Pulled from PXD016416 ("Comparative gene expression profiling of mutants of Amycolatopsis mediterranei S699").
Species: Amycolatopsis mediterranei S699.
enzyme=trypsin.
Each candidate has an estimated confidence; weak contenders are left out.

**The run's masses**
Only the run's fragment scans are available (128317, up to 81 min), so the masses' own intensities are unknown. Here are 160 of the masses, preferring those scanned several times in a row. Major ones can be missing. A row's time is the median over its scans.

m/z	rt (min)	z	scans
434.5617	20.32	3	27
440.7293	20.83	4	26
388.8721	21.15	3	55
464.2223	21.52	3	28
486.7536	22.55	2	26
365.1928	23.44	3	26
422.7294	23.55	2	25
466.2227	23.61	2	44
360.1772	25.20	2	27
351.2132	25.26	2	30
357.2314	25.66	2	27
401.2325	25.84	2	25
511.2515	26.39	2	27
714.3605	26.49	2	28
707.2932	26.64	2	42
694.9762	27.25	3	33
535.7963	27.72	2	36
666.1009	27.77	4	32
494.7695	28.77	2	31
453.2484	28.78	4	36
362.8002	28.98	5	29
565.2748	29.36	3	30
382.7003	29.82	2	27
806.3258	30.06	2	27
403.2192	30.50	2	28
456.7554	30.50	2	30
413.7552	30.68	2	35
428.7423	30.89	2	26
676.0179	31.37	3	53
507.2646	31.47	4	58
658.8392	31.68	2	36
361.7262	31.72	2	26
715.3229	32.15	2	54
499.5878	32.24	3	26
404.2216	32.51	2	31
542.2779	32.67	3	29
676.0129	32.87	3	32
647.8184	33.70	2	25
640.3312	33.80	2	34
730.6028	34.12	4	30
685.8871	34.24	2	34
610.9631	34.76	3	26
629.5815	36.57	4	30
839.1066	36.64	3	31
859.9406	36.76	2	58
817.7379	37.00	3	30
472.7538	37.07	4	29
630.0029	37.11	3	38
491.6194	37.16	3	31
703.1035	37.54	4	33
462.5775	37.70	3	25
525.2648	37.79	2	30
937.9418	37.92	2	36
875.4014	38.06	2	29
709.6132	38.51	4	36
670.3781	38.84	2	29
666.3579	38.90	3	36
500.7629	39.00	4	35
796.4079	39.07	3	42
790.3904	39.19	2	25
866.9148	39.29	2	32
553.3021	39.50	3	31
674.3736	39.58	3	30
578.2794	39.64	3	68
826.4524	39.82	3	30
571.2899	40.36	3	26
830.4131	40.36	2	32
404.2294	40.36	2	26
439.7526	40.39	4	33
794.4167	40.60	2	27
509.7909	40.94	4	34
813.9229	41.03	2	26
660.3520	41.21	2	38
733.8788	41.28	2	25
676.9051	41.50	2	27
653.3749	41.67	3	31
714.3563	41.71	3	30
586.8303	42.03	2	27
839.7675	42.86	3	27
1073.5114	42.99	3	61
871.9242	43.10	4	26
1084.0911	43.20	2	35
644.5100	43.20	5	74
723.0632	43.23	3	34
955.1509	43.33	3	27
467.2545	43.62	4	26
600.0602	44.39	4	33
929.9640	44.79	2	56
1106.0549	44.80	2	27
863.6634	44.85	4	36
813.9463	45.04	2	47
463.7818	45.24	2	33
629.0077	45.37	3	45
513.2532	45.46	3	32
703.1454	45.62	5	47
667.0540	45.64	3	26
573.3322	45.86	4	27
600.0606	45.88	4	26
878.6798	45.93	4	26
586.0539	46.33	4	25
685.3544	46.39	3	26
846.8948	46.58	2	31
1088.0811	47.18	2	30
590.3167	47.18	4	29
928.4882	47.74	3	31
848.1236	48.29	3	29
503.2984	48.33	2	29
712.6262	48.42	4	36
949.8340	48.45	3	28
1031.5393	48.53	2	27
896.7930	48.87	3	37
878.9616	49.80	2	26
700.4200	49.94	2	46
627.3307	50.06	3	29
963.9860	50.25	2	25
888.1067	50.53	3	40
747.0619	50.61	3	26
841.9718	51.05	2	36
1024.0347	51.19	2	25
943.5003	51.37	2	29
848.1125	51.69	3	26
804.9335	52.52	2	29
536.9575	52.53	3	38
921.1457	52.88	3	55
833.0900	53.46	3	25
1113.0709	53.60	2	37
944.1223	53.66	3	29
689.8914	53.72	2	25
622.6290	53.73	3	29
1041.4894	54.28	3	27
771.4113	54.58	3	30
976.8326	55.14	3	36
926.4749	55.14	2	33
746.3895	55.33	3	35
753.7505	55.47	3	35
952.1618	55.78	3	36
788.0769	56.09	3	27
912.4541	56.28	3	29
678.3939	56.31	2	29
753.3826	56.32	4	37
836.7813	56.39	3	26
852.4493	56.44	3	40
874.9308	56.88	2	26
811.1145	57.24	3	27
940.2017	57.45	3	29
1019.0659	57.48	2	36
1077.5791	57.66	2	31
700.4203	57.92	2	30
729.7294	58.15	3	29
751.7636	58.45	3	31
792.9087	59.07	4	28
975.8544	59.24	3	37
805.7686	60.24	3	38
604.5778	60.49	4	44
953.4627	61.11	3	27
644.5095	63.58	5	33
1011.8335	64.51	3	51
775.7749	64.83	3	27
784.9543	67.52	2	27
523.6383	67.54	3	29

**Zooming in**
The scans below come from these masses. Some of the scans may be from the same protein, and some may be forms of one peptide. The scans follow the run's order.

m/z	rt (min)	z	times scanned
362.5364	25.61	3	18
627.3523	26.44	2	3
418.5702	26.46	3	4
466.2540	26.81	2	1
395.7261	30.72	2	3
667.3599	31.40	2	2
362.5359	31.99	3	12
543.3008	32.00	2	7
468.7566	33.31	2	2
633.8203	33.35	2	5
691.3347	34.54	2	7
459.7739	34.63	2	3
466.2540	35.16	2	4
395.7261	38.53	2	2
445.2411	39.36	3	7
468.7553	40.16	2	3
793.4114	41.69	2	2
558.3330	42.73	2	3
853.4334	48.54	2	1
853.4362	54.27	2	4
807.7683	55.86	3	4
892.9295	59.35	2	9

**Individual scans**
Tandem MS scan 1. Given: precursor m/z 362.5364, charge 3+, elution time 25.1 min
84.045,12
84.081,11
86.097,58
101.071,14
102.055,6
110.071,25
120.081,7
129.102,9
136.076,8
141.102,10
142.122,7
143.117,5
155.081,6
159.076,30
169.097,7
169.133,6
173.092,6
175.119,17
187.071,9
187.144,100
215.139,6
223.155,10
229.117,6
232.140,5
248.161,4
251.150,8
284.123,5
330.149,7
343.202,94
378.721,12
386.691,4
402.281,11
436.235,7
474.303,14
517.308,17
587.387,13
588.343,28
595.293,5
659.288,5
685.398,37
Top candidate: TIDAPADKVR [0.99]
Assigned peaks:
- a2, 187.144
- y6++, 343.202
- L/I immonium, 86.097
- y6, 685.398
- int DA-CO, 159.076
- y5, 588.343
- y1, 175.119
- y4, 517.308
- y7++, 378.721
- y3, 402.281
- K-NH3 immonium, 84.081
- int AP-CO, 141.102
- int DA, 187.071
- y8++, 436.235
- int AP, 169.097
- int ID, 229.117
- b2, 215.139
- int DAP, 284.123

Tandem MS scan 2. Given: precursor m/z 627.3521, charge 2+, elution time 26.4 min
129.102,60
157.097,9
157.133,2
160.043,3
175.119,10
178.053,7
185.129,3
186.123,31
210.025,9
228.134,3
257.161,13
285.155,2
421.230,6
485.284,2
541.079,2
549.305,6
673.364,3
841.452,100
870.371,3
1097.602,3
Top candidate: GVAGKPAAQALDR [0.99]
Assigned peaks:
- y8, 841.452
- a2, 129.102
- int GK, 186.123
- a4, 257.161
- y1, 175.119
- b2, 157.097
- y11++, 549.305
- y8++, 421.230
- b3, 228.134
- int AL, 185.129
- y11, 1097.602
- y6, 673.364
- int AL-CO, 157.133
- b4, 285.155

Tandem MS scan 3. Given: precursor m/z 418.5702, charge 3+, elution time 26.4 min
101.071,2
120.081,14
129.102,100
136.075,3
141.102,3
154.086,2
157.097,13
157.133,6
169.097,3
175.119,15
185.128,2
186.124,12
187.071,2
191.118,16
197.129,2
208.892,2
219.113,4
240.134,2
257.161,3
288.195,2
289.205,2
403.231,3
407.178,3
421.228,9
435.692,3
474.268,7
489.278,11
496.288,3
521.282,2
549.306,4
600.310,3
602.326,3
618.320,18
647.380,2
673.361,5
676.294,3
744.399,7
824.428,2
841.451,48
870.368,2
The same neutral mass as scan 2, at another charge and at about the same time. Shared peaks include that scan's b2, y1, y6, y8, y8++ and y11++.
Top candidate: GVAGKPAAQALDR [0.99]
Assigned peaks:
- a2, 129.102
- y8, 841.451
- y1, 175.119
- b2, 157.097
- int GK, 186.124
- y8++, 421.228
- y4, 474.268
- y7, 744.399
- int AL-CO, 157.133
- y6, 673.361
- y11++, 549.306
- y5, 602.326
- int AGK, 257.161
- y3, 403.231
- int PA, 169.097
- int PA-CO, 141.102
- int PAA, 240.134
- int AL, 185.128
- y8-NH3, 824.428
- Q immonium, 101.071

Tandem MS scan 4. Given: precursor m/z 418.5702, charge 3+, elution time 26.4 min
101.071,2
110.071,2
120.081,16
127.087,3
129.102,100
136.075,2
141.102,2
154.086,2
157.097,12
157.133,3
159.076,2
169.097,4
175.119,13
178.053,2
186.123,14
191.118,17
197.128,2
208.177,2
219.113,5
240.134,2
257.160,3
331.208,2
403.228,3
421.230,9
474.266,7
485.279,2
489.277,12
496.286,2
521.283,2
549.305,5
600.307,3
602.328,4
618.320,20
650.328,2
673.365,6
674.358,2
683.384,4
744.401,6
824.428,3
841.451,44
The same precursor as scan 3 and at about the same time. Recurring here: that scan's y3, y4, y5, y6, y7, y8, y8++ and y11++.
Top candidate: GVAGKPAAQALDR [0.99]
Assigned peaks:
- a2, 129.102
- y8, 841.451
- int GK, 186.123
- y1, 175.119
- b2, 157.097
- y8++, 421.230
- y4, 474.266
- y7, 744.401
- y6, 673.365
- y11++, 549.305
- y5, 602.328
- int PA, 169.097
- y3, 403.228
- int AGK, 257.160
- y8-NH3, 824.428
- int PA-CO, 141.102
- y9++, 485.279
- Q immonium, 101.071
- int PAA, 240.134

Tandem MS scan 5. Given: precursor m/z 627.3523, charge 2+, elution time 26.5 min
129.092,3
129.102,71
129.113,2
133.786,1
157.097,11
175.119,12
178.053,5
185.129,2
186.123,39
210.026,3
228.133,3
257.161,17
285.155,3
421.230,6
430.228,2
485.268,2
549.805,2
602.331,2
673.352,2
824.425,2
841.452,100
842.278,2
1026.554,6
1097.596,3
The same precursor as scan 2 and at about the same time. Shared peaks include that scan's b2, b3, b4, y1, y6, y8, y8++ and y11.
Top candidate: GVAGKPAAQALDR [0.99]
Assigned peaks:
- y8, 841.452
- a2, 129.102
- int GK, 186.123
- a4, 257.161
- y1, 175.119
- b2, 157.097
- y8++, 421.230
- y10, 1026.554
- b4, 285.155
- b3, 228.133
- y11, 1097.596
- y6, 673.352
- R immonium, 129.113
- y8-NH3, 824.425
- y5, 602.331
- int AL, 185.129
- y9++, 485.268

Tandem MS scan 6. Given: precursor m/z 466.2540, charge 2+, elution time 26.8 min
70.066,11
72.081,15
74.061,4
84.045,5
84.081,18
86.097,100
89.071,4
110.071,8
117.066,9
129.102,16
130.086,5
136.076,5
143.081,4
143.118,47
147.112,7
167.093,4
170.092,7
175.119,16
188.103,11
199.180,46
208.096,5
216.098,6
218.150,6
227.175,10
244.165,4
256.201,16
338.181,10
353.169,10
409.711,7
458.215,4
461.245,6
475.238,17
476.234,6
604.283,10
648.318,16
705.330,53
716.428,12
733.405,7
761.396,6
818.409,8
Top candidate: LLTEHYR [0.99]
Assigned peaks:
- L/I immonium, 86.097
- y5, 705.330
- a2, 199.180
- y3, 475.238
- y1, 175.119
- y2, 338.181
- y4, 604.283
- b2, 227.175
- y5++, 353.169
- y6, 818.409
- H immonium, 110.071
- y6++, 409.711
- E-H2O immonium, 84.045
- Y immonium, 136.076
- T immonium, 74.061
- y3-NH3, 458.215

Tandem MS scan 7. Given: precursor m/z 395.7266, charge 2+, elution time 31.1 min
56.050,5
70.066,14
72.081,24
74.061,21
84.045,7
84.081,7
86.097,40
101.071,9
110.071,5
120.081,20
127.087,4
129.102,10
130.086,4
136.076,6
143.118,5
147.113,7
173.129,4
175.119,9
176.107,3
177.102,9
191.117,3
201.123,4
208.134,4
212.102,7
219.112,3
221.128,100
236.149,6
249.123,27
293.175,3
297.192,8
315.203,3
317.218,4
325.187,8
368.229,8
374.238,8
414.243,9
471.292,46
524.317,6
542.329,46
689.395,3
Top candidate: TFAPGGLK [0.99]
Assigned peaks:
- a2, 221.128
- y6, 542.329
- y5, 471.292
- L/I immonium, 86.097
- b2, 249.123
- a1, 74.061
- F immonium, 120.081
- P immonium, 70.066
- y1-H2O, 129.102
- int PGGL, 325.187
- y4, 374.238
- K-NH3 immonium, 84.081
- y1, 147.113
- int PGG, 212.102
- y5++, 236.149
- y3, 317.218
- y1-NH3, 130.086
- int FA-CO, 191.117
- int FA, 219.112
- y7, 689.395

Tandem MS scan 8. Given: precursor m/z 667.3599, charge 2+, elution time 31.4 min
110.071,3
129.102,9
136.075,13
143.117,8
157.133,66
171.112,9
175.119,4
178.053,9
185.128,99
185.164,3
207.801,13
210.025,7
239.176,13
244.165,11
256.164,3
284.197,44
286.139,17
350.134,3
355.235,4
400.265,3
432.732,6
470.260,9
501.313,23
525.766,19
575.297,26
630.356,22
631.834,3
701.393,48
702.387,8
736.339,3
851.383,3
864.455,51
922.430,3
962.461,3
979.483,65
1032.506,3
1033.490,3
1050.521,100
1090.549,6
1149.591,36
Top candidate: ALVADYAETRPK [0.99]
Assigned peaks:
- y9, 1050.521
- b2, 185.128
- a2, 157.133
- y8, 979.483
- y7, 864.455
- y6, 701.393
- b3, 284.197
- y10, 1149.591
- y10++, 575.297
- y4, 501.313
- y5, 630.356
- y9++, 525.766
- int VAD, 286.139
- Y immonium, 136.075
- y2, 244.165
- b5, 470.260
- int VA, 171.112
- y1-H2O, 129.102
- int VA-CO, 143.117
- b10, 1090.549
- y7++, 432.732
- b4, 355.235
- y3, 400.265
- y8-NH3, 962.461
- y11++, 631.834
- y9-H2O, 1032.506
- int ADY, 350.134
- y9-NH3, 1033.490

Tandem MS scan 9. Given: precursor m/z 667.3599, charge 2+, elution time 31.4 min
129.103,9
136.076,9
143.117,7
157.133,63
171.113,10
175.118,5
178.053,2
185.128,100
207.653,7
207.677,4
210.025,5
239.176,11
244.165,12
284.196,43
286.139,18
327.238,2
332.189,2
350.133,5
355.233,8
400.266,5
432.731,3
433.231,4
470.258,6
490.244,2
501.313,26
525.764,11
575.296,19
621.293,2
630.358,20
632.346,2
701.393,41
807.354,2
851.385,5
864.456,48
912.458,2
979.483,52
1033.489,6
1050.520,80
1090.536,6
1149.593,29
The same precursor as scan 8 and at about the same time. Shared peaks include that scan's y6, y7, y7++, y8, y9, y9++, y10 and y10++.
Top candidate: ALVADYAETRPK [0.99]
Assigned peaks:
- b2, 185.128
- y9, 1050.520
- a2, 157.133
- y8, 979.483
- y7, 864.456
- b3, 284.196
- y6, 701.393
- y10, 1149.593
- y4, 501.313
- y5, 630.358
- y10++, 575.296
- int VAD, 286.139
- y2, 244.165
- y9++, 525.764
- int VA, 171.113
- y1-H2O, 129.103
- Y immonium, 136.076
- b4, 355.233
- int VA-CO, 143.117
- b5, 470.258
- y9-NH3, 1033.489
- y3, 400.266
- int ADY, 350.133
- y7++, 432.731
- y8++, 490.244
- a4, 327.238

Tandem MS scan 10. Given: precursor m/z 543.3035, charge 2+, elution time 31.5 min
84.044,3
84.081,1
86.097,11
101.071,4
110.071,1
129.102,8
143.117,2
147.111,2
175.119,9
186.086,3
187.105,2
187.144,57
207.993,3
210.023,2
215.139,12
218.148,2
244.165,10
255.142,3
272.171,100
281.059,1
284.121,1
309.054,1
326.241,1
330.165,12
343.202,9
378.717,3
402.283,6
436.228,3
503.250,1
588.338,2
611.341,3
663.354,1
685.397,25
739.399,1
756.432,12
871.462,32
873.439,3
Same neutral mass as scan 1, at another charge, but 6 min later. The peaks in common include that scan's b2, y1, y3, y5, y6, y6++, y7++ and y8++.
Top candidate: TIDAPADKVR [0.99]
Assigned peaks:
- a2, 187.144
- y8, 871.462
- y6, 685.397
- b3, 330.165
- b2, 215.139
- y7, 756.432
- L/I immonium, 86.097
- y1, 175.119
- y6++, 343.202
- y3, 402.283
- y7++, 378.717
- y8++, 436.228
- y5, 588.338
- K-NH3 immonium, 84.081
- y7-NH3, 739.399
- int DAP, 284.121

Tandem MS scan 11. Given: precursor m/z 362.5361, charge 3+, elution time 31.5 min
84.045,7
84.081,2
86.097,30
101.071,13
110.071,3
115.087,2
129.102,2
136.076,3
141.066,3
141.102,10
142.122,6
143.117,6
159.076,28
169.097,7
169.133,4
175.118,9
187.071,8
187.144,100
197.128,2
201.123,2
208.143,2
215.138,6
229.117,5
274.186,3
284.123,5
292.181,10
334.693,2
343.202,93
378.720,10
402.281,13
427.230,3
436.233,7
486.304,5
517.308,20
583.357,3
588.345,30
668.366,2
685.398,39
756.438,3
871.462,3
The same precursor as scan 1, but 6 min later. Recurring here: scan 1's y1, y3, y4, y5, y6, y6++, y7++ and y8++.
Top candidate: TIDAPADKVR [0.99]
Assigned peaks:
- a2, 187.144
- y6++, 343.202
- y6, 685.398
- y5, 588.345
- L/I immonium, 86.097
- int DA-CO, 159.076
- y4, 517.308
- y3, 402.281
- y7++, 378.720
- int AP-CO, 141.102
- y1, 175.118
- int DA, 187.071
- int AP, 169.097
- y8++, 436.233
- b2, 215.138
- int DAP, 284.123
- int ID, 229.117
- y2, 274.186
- y7, 756.438
- y8, 871.462
- y8-H2O++, 427.230
- int ID-CO, 201.123
- y6-NH3, 668.366
- K-NH3 immonium, 84.081
- b2-H2O, 197.128
- y6-NH3++, 334.693

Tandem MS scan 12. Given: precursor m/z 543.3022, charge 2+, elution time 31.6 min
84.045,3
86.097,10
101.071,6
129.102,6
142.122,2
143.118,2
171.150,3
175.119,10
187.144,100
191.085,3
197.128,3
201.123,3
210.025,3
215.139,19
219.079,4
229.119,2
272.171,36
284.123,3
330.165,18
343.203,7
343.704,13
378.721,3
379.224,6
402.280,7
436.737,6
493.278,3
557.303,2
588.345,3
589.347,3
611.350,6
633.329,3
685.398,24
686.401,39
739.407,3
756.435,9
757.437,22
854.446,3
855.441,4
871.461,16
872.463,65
Same neutral mass as scan 1, at another charge, but 6 min later. Recurring here: scan 1's b2, y1, y3, y5, y6, y6++ and y7++.
Top candidate: TIDAPADKVR [0.99]
Assigned peaks:
- a2, 187.144
- y6, 685.398
- b2, 215.139
- b3, 330.165
- y8, 871.461
- L/I immonium, 86.097
- y1, 175.119
- y7, 756.435
- y3, 402.280
- y6++, 343.203
- y7-NH3, 739.407
- y7++, 378.721
- int ID-CO, 201.123
- y5, 588.345
- b2-H2O, 197.128
- int DAP, 284.123
- int ID, 229.119

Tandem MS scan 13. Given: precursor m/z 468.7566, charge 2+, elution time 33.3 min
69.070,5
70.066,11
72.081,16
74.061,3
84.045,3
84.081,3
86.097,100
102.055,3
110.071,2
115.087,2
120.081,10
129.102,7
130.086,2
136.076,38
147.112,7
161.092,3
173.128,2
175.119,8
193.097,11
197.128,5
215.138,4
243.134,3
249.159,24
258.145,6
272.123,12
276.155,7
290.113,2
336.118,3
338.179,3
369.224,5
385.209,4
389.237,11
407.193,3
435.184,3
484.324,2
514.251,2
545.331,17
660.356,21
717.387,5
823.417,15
Top candidate: IYDGVLEK [0.99]
Assigned peaks:
- L/I immonium, 86.097
- Y immonium, 136.076
- a2, 249.159
- y6, 660.356
- y5, 545.331
- V immonium, 72.081
- y7, 823.417
- int DGV, 272.123
- y3, 389.237
- y1-H2O, 129.102
- y2, 276.155
- y1, 147.112
- y2-H2O, 258.145
- int LE-CO, 215.138
- int DGVL, 385.209
- K-NH3 immonium, 84.081
- int LE, 243.134
- E-H2O immonium, 84.045
- E immonium, 102.055
- int YDG, 336.118
- int YDGV, 435.184
- y1-NH3, 130.086

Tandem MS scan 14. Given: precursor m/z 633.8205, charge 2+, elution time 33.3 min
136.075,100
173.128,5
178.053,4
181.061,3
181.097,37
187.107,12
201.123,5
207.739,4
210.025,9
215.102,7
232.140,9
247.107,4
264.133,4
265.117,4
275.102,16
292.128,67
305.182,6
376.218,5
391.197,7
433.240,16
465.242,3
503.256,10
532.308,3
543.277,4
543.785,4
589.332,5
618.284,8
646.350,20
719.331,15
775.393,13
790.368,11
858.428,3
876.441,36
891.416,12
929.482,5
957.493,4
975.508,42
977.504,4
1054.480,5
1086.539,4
Top candidate: YQVTEGGVGAGTK [0.99]
Assigned peaks:
- Y immonium, 136.075
- b2, 292.128
- y11, 975.508
- y10, 876.441
- y8, 646.350
- y5, 433.240
- b2-NH3, 275.102
- y9, 775.393
- b9, 891.416
- b3, 391.197
- y3, 305.182
- y4, 376.218
- y7, 589.332
- int VT, 201.123
- int VT-CO, 173.128
- y12-NH3, 1086.539
- a2, 264.133
- y12-H2O++, 543.277
- y11-H2O, 957.493
- y6, 532.308
- y10-H2O, 858.428

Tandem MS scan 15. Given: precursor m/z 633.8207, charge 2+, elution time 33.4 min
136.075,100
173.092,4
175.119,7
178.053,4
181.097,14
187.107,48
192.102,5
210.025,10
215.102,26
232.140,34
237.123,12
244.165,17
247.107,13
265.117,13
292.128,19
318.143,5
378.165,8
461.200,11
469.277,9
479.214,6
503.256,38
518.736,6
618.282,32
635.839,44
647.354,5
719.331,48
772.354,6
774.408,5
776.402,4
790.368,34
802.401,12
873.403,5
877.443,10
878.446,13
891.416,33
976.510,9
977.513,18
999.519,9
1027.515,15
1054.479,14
Top candidate: unassigned

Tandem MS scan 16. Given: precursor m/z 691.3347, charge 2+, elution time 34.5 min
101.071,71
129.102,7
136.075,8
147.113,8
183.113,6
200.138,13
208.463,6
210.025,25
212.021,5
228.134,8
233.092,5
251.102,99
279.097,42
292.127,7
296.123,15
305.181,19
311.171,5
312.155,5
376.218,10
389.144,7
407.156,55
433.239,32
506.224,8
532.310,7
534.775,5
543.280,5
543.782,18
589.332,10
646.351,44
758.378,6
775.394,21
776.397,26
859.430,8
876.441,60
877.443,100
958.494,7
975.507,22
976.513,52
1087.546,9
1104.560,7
Against scan 14, this peptide measures about 115.03 Da heavier. Recurring here: that scan's y4, y5, y6, y7, y8, y9, y10 and y11. Moved by the same mass: scan 14's b2 to 407.156 (b3 here), b3 to 506.224 (b4 here).
Top candidate: DYQVTEGGVGAGTK [0.99]
Assigned peaks:
- a2, 251.102
- Q immonium, 101.071
- y10, 876.441
- b3, 407.156
- y8, 646.351
- b2, 279.097
- y5, 433.239
- y11, 975.507
- y9, 775.394
- y3, 305.181
- int QV-CO, 200.138
- y7, 589.332
- y4, 376.218
- Y immonium, 136.075
- b4, 506.224
- int QV, 228.134
- y1, 147.113
- int YQ, 292.127
- b3-H2O, 389.144
- y1-H2O, 129.102
- y6, 532.310
- y12-H2O++, 543.280

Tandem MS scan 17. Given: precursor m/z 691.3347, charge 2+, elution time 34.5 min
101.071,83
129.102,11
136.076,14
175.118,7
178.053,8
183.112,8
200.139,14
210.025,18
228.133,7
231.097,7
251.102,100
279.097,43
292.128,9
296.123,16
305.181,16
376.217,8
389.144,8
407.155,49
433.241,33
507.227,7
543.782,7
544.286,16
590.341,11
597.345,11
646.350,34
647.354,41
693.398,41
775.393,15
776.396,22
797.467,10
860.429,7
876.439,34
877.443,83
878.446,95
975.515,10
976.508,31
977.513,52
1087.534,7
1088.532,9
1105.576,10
The same precursor as scan 16 and at about the same time. Recurring here: that scan's b3, y3, y4, y5, y8, y9, y10 and y11.
Top candidate: DYQVTEGGVGAGTK [0.99]
Assigned peaks:
- a2, 251.102
- Q immonium, 101.071
- b3, 407.155
- b2, 279.097
- y10, 876.439
- y8, 646.350
- y5, 433.241
- y3, 305.181
- y9, 775.393
- Y immonium, 136.076
- y1-H2O, 129.102
- y11, 975.515
- y4, 376.217
- b3-H2O, 389.144
- int VGA, 228.133

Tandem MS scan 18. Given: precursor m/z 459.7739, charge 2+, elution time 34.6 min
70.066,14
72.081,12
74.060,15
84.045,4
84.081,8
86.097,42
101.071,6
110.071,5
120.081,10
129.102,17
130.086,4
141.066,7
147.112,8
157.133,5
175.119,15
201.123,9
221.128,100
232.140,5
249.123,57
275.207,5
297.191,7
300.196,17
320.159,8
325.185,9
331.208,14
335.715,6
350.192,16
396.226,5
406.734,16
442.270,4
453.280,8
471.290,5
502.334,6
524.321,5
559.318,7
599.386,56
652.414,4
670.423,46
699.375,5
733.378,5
Against scan 7, this peptide measures about 128.09 Da heavier. Shared peaks include that scan's b2 and y1. Shifted by that mass, divided by the ion's charge: that scan's y4 to 502.334 (y5 here), y5 to 599.386 (y6 here), y5++ to 300.196 (y6++ here), y6 to 670.423 (y7 here).
Top candidate: TFAPGGLKK [0.99]
Assigned peaks:
- a2, 221.128
- b2, 249.123
- y6, 599.386
- y7, 670.423
- L/I immonium, 86.097
- y6++, 300.196
- y1-H2O, 129.102
- a1, 74.060
- P immonium, 70.066
- F immonium, 120.081
- int PGGL, 325.185
- K-NH3 immonium, 84.081
- b3, 320.159
- y1, 147.112
- int PGGLK, 453.280
- y7++, 335.715
- y5, 502.334
- y2, 275.207
- y1-NH3, 130.086

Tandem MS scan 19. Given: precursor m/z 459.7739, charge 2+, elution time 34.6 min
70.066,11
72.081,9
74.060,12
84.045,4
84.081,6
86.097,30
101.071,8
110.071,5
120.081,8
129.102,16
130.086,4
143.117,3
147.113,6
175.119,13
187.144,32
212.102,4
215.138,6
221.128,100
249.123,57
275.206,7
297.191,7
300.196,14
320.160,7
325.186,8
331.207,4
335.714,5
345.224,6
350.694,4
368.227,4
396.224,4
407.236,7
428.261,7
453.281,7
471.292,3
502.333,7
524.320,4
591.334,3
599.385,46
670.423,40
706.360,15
Same precursor as scan 18 and at about the same time. Recurring here: that scan's b3, y1, y2, y5, y6, y6++, y7 and y7++.
Top candidate: TFAPGGLKK [0.99]
Assigned peaks:
- a2, 221.128
- b2, 249.123
- y6, 599.385
- y7, 670.423
- L/I immonium, 86.097
- y1-H2O, 129.102
- y6++, 300.196
- a1, 74.060
- P immonium, 70.066
- F immonium, 120.081
- int PGGL, 325.186
- b3, 320.160
- y5, 502.333
- int PGGLK, 453.281
- y2, 275.206
- K-NH3 immonium, 84.081
- y1, 147.113
- y7++, 335.714
- y1-NH3, 130.086
- int PGG, 212.102

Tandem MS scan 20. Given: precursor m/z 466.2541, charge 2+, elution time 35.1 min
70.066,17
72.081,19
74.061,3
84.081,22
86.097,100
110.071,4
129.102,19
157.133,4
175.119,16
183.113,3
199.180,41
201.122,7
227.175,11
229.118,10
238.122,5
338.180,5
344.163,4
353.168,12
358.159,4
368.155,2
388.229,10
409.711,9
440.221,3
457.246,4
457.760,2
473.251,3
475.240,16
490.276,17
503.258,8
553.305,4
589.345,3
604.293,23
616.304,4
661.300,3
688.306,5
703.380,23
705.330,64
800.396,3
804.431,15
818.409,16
The same precursor as scan 6, but 8 min later. Shared peaks include scan 6's b2, y1, y2, y3, y5, y5++, y6 and y6++.
Top candidate: LLTEHYR [0.99]
Assigned peaks:
- L/I immonium, 86.097
- y5, 705.330
- a2, 199.180
- y3, 475.240
- y6, 818.409
- y1, 175.119
- y5++, 353.168
- b2, 227.175
- y6++, 409.711
- y2, 338.180
- y5-NH3, 688.306
- H immonium, 110.071
- y5-H2O++, 344.163
- p-H2O++, 457.246
- T immonium, 74.061
- y6-H2O, 800.396
- int TEH, 368.155

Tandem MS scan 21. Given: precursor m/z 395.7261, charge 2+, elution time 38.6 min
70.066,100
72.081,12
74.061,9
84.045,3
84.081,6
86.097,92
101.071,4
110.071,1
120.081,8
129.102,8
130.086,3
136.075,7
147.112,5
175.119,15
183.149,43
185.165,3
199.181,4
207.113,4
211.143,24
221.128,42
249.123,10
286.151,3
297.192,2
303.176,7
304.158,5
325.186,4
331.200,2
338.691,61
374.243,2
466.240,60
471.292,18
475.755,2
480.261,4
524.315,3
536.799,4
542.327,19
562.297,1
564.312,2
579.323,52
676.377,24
Same precursor as scan 7, but 8 min later. Shared peaks include scan 7's b2, y1, y4, y5 and y6.
Top candidate: TFAPGGLK [0.99]
Assigned peaks:
- P immonium, 70.066
- L/I immonium, 86.097
- a2, 221.128
- y6, 542.327
- y5, 471.292
- b2, 249.123
- a1, 74.061
- F immonium, 120.081
- y1-H2O, 129.102
- K-NH3 immonium, 84.081
- y1, 147.112
- int PGGL, 325.186
- y1-NH3, 130.086
- y4, 374.243

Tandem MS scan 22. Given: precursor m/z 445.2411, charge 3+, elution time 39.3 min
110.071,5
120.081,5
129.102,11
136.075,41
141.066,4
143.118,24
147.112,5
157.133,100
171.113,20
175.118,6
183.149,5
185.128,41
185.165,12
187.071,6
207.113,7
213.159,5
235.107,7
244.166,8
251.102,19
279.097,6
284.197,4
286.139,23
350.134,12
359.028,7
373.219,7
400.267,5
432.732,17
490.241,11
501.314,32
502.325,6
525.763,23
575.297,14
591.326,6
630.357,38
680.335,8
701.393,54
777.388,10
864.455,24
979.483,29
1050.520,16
The same neutral mass as scan 8, in a different charge state, but 8 min later. The peaks in common include that scan's y5, y6, y7, y7++, y8, y9, y9++ and y10++.
Top candidate: ALVADYAETRPK [0.99]
Assigned peaks:
- a2, 157.133
- y6, 701.393
- Y immonium, 136.075
- b2, 185.128
- y5, 630.357
- y4, 501.314
- y8, 979.483
- int VA-CO, 143.118
- y7, 864.455
- int VAD, 286.139
- y9++, 525.763
- int VA, 171.113
- int DY-CO, 251.102
- y7++, 432.732
- y9, 1050.520
- y10++, 575.297
- int LV-CO, 185.165
- int ADY, 350.134
- y8++, 490.241
- y1-H2O, 129.102
- y2, 244.166
- int YA-CO, 207.113
- int YA, 235.107
- int AD, 187.071
- int DY, 279.097
- y1, 147.112
- int LV, 213.159
- y3, 400.267
- b3, 284.197

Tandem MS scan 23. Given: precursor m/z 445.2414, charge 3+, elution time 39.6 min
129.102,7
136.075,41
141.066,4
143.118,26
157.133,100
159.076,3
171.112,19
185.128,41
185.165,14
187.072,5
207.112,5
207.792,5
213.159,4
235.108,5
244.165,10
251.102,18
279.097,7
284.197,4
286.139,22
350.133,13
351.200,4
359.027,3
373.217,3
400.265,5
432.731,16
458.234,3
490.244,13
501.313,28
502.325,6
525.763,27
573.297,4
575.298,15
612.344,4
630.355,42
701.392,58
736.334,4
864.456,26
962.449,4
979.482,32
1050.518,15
The same precursor as scan 22 and at about the same time. Recurring here: scan 22's y6, y7, y7++, y8, y8++, y9, y9++ and y10++.
Top candidate: ALVADYAETRPK [0.99]
Assigned peaks:
- a2, 157.133
- y6, 701.392
- y5, 630.355
- Y immonium, 136.075
- b2, 185.128
- y8, 979.482
- y4, 501.313
- y9++, 525.763
- y7, 864.456
- int VA-CO, 143.118
- int VAD, 286.139
- int VA, 171.112
- int DY-CO, 251.102
- y7++, 432.731
- y10++, 575.298
- y9, 1050.518
- int LV-CO, 185.165
- int ADY, 350.133
- y8++, 490.244
- y2, 244.165
- y1-H2O, 129.102
- int DY, 279.097
- int AD, 187.072
- y3, 400.265
- int YA, 235.108
- int YA-CO, 207.112
- int LV, 213.159
- y6++, 351.200
- b3, 284.197
- y5-H2O, 612.344
- y8-NH3, 962.449
- int AD-CO, 159.076
- int AETR, 458.234

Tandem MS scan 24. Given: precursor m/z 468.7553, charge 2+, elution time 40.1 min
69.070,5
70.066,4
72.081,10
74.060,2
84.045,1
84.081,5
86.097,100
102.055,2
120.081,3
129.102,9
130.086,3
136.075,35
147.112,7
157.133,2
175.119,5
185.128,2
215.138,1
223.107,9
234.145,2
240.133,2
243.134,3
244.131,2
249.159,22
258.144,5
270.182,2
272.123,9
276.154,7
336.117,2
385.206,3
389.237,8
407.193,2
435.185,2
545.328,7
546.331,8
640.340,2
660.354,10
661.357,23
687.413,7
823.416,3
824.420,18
Same precursor as scan 13, but 7 min later. Recurring here: scan 13's y1, y2, y3, y5, y6 and y7.
Top candidate: IYDGVLEK [0.99]
Assigned peaks:
- L/I immonium, 86.097
- Y immonium, 136.075
- b6, 661.357
- a2, 249.159
- y6, 660.354
- V immonium, 72.081
- int DGV, 272.123
- y1-H2O, 129.102
- y3, 389.237
- y1, 147.112
- y2, 276.154
- y5, 545.328
- y2-H2O, 258.144
- K-NH3 immonium, 84.081
- y1-NH3, 130.086
- int LE, 243.134
- int DGVL, 385.206
- y7, 823.416
- int YDGV, 435.185
- int YDG, 336.117
- E immonium, 102.055
- int GVL, 270.182
- E-H2O immonium, 84.045
- int LE-CO, 215.138

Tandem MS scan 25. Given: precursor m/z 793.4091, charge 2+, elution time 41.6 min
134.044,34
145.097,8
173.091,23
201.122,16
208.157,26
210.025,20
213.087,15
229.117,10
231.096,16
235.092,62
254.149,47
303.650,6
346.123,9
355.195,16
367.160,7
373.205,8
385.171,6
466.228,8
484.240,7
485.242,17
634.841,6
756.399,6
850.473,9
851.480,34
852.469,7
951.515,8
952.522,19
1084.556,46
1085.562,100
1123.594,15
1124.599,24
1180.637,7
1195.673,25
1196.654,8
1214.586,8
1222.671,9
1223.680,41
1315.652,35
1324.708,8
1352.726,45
Top candidate: ATVTEPRPGTLVETD [0.99]
Assigned peaks:
- y2, 235.092
- b3-H2O, 254.149
- y10, 1084.556
- y1, 134.044
- b2, 173.091
- y9-H2O++, 485.242
- b4-H2O, 355.195
- b11, 1123.594
- b12, 1222.671
- y3-H2O, 346.123
- b4, 373.205
- a2, 145.097
- b5-H2O, 484.240

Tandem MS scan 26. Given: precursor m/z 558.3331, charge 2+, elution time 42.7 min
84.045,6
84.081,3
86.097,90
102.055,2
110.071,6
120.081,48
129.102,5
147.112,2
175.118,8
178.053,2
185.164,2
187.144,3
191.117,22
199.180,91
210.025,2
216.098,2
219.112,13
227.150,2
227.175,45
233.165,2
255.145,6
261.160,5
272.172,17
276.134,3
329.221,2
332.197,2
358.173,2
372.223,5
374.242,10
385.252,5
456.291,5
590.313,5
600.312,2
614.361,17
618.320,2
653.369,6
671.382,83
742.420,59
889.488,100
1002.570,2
Top candidate: LIFAGGTAIPR [0.99]
Assigned peaks:
- y9, 889.488
- a2, 199.180
- L/I immonium, 86.097
- y7, 671.382
- y8, 742.420
- F immonium, 120.081
- b2, 227.175
- int FA-CO, 191.117
- y2, 272.172
- y6, 614.361
- int FA, 219.112
- b3, 374.242
- y1, 175.118
- y2-NH3, 255.145
- y7-H2O, 653.369
- int IF, 261.160
- y4, 456.291
- y3, 385.252
- int FAG, 276.134
- int IF-CO, 233.165
- int IFA, 332.197
- y10, 1002.570
- int GGT, 216.098

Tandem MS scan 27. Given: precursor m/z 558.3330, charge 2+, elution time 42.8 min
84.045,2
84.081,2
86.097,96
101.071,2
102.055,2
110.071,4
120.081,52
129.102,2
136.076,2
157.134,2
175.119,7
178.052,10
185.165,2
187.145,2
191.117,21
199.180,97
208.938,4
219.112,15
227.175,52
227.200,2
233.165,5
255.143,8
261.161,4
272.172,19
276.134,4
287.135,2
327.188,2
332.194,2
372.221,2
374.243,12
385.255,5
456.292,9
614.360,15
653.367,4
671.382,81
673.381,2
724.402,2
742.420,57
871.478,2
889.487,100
The same precursor as scan 26 and at about the same time. Recurring here: that scan's y1, y2, y3, y4, y6, y7, y8 and y9.
Top candidate: LIFAGGTAIPR [0.99]
Assigned peaks:
- y9, 889.487
- a2, 199.180
- L/I immonium, 86.097
- y7, 671.382
- y8, 742.420
- b2, 227.175
- F immonium, 120.081
- int FA-CO, 191.117
- y2, 272.172
- int FA, 219.112
- y6, 614.360
- b3, 374.243
- y4, 456.292
- y2-NH3, 255.143
- y1, 175.119
- int IF-CO, 233.165
- y3, 385.255
- y7-H2O, 653.367
- int IF, 261.161
- int FAG, 276.134
- int IFA, 332.194
- y7-H2O++, 327.188
- y8-H2O, 724.402
- y9-H2O, 871.478
- int AGGT, 287.135

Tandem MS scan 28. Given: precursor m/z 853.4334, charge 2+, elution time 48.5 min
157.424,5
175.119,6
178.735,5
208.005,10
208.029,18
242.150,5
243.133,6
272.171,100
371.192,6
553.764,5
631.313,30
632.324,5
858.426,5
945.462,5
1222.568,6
Top candidate: AGIELNYNTVPFDPR [0.99]
Assigned peaks:
- y2, 272.171
- y5, 631.313
- b4, 371.192
- y10, 1222.568
- int IE, 243.133
- y1, 175.119
- b3, 242.150

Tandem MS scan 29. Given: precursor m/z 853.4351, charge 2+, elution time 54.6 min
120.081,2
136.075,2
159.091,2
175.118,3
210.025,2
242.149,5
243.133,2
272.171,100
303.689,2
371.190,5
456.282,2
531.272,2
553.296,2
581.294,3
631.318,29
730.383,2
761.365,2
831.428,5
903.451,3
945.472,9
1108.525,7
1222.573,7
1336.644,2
The same precursor as scan 28, but 6 min later. The peaks in common include scan 28's b3, b4, y1, y2, y5 and y10.
Top candidate: AGIELNYNTVPFDPR [0.99]
Assigned peaks:
- y2, 272.171
- y5, 631.318
- y8, 945.472
- y9, 1108.525
- y10, 1222.573
- b4, 371.190
- y7, 831.428
- b3, 242.149
- b6-NH3, 581.294
- y1, 175.118
- y6, 730.383
- int IE, 243.133
- b7, 761.365
- F immonium, 120.081
- Y immonium, 136.075

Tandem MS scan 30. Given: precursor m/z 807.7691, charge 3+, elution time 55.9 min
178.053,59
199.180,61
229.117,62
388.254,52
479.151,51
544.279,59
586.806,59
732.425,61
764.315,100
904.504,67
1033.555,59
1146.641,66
Top candidate: LIASENYVSQAVLEATGTVLTNK [0.60]
Assigned peaks:
- y9, 904.504
- y11, 1146.641
- y7, 732.425
- a2, 199.180
- y10, 1033.555

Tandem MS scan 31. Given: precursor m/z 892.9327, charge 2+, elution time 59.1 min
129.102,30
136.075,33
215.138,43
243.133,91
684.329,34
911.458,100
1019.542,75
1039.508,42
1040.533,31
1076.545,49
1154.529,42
Top candidate: IETTWDGAGGIGGFFEK [0.90]
Assigned peaks:
- y9, 911.458
- b2, 243.133
- a2, 215.138
- y12, 1154.529
- y11, 1039.508
- y6, 684.329
- y1-H2O, 129.102

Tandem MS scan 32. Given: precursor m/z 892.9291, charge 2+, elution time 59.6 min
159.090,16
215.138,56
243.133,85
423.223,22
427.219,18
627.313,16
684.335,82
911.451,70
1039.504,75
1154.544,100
Same precursor as scan 31. Recurring here: that scan's b2, y6, y9, y11 and y12.
Top candidate: IETTWDGAGGIGGFFEK [0.90]
Assigned peaks:
- y12, 1154.544
- b2, 243.133
- y6, 684.335
- y11, 1039.504
- y9, 911.451
- a2, 215.138
- y3, 423.223
- b4-H2O, 427.219
- W immonium, 159.090
- y5, 627.313

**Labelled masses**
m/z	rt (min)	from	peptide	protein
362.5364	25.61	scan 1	TIDAPADKVR	Polyketide cyclase (A0A9R0NQT8)
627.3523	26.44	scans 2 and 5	GVAGKPAAQALDR	glyA
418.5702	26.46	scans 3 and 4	GVAGKPAAQALDR	glyA
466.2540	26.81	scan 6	LLTEHYR	Polyketide cyclase (A0A9R0NQT8)
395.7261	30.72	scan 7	TFAPGGLK	Polyketide cyclase (A0A9R0NQT8)
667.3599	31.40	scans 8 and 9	ALVADYAETRPK	Polyketide cyclase (A0A9R0NQT8)
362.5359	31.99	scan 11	TIDAPADKVR	Polyketide cyclase (A0A9R0NQT8)
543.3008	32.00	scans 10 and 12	TIDAPADKVR	Polyketide cyclase (A0A9R0NQT8)
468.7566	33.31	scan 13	IYDGVLEK	Polyketide cyclase (A0A9R0NQT8)
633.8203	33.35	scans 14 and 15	YQVTEGGVGAGTK	Polyketide cyclase (A0A9R0NQT8)
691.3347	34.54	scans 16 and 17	DYQVTEGGVGAGTK	Polyketide cyclase (A0A9R0NQT8)
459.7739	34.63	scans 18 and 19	TFAPGGLKK	Polyketide cyclase (A0A9R0NQT8)
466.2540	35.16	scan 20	LLTEHYR	Polyketide cyclase (A0A9R0NQT8)
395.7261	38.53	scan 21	TFAPGGLK	Polyketide cyclase (A0A9R0NQT8)
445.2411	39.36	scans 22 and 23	ALVADYAETRPK	Polyketide cyclase (A0A9R0NQT8)
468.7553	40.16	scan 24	IYDGVLEK	Polyketide cyclase (A0A9R0NQT8)
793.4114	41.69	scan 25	ATVTEPRPGTLVETD	Polyketide cyclase (A0A9R0NQT8)
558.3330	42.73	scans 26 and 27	LIFAGGTAIPR	glyA
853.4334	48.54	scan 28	AGIELNYNTVPFDPR	glyA
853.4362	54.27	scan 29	AGIELNYNTVPFDPR	glyA
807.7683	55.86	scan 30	LIASENYVSQAVLEATGTVLTNK (uncertain)	glyA, if the peptide is right
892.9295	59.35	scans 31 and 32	IETTWDGAGGIGGFFEK	Polyketide cyclase (A0A9R0NQT8)

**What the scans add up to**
- Scans 1, 6, 7, 8, 9, 10, 11, 12, 13, 14, 16, 17, 18, 19, 20, 21, 22, 23, 24, 25, 31 and 32: 10 peptides of Polyketide cyclase (RAM_02265, A0A9R0NQT8). These scans cover residues 11-53, 70-84 and 106-139 of its 144 residues.
- Scans 2, 3, 4, 5, 26, 27, 28 and 29: 3 peptides of Serine hydroxymethyltransferase (glyA, A0A9R0P762). These scans cover residues 172-182 and 327-354 of its 422 residues. Scan 30 may belong here too.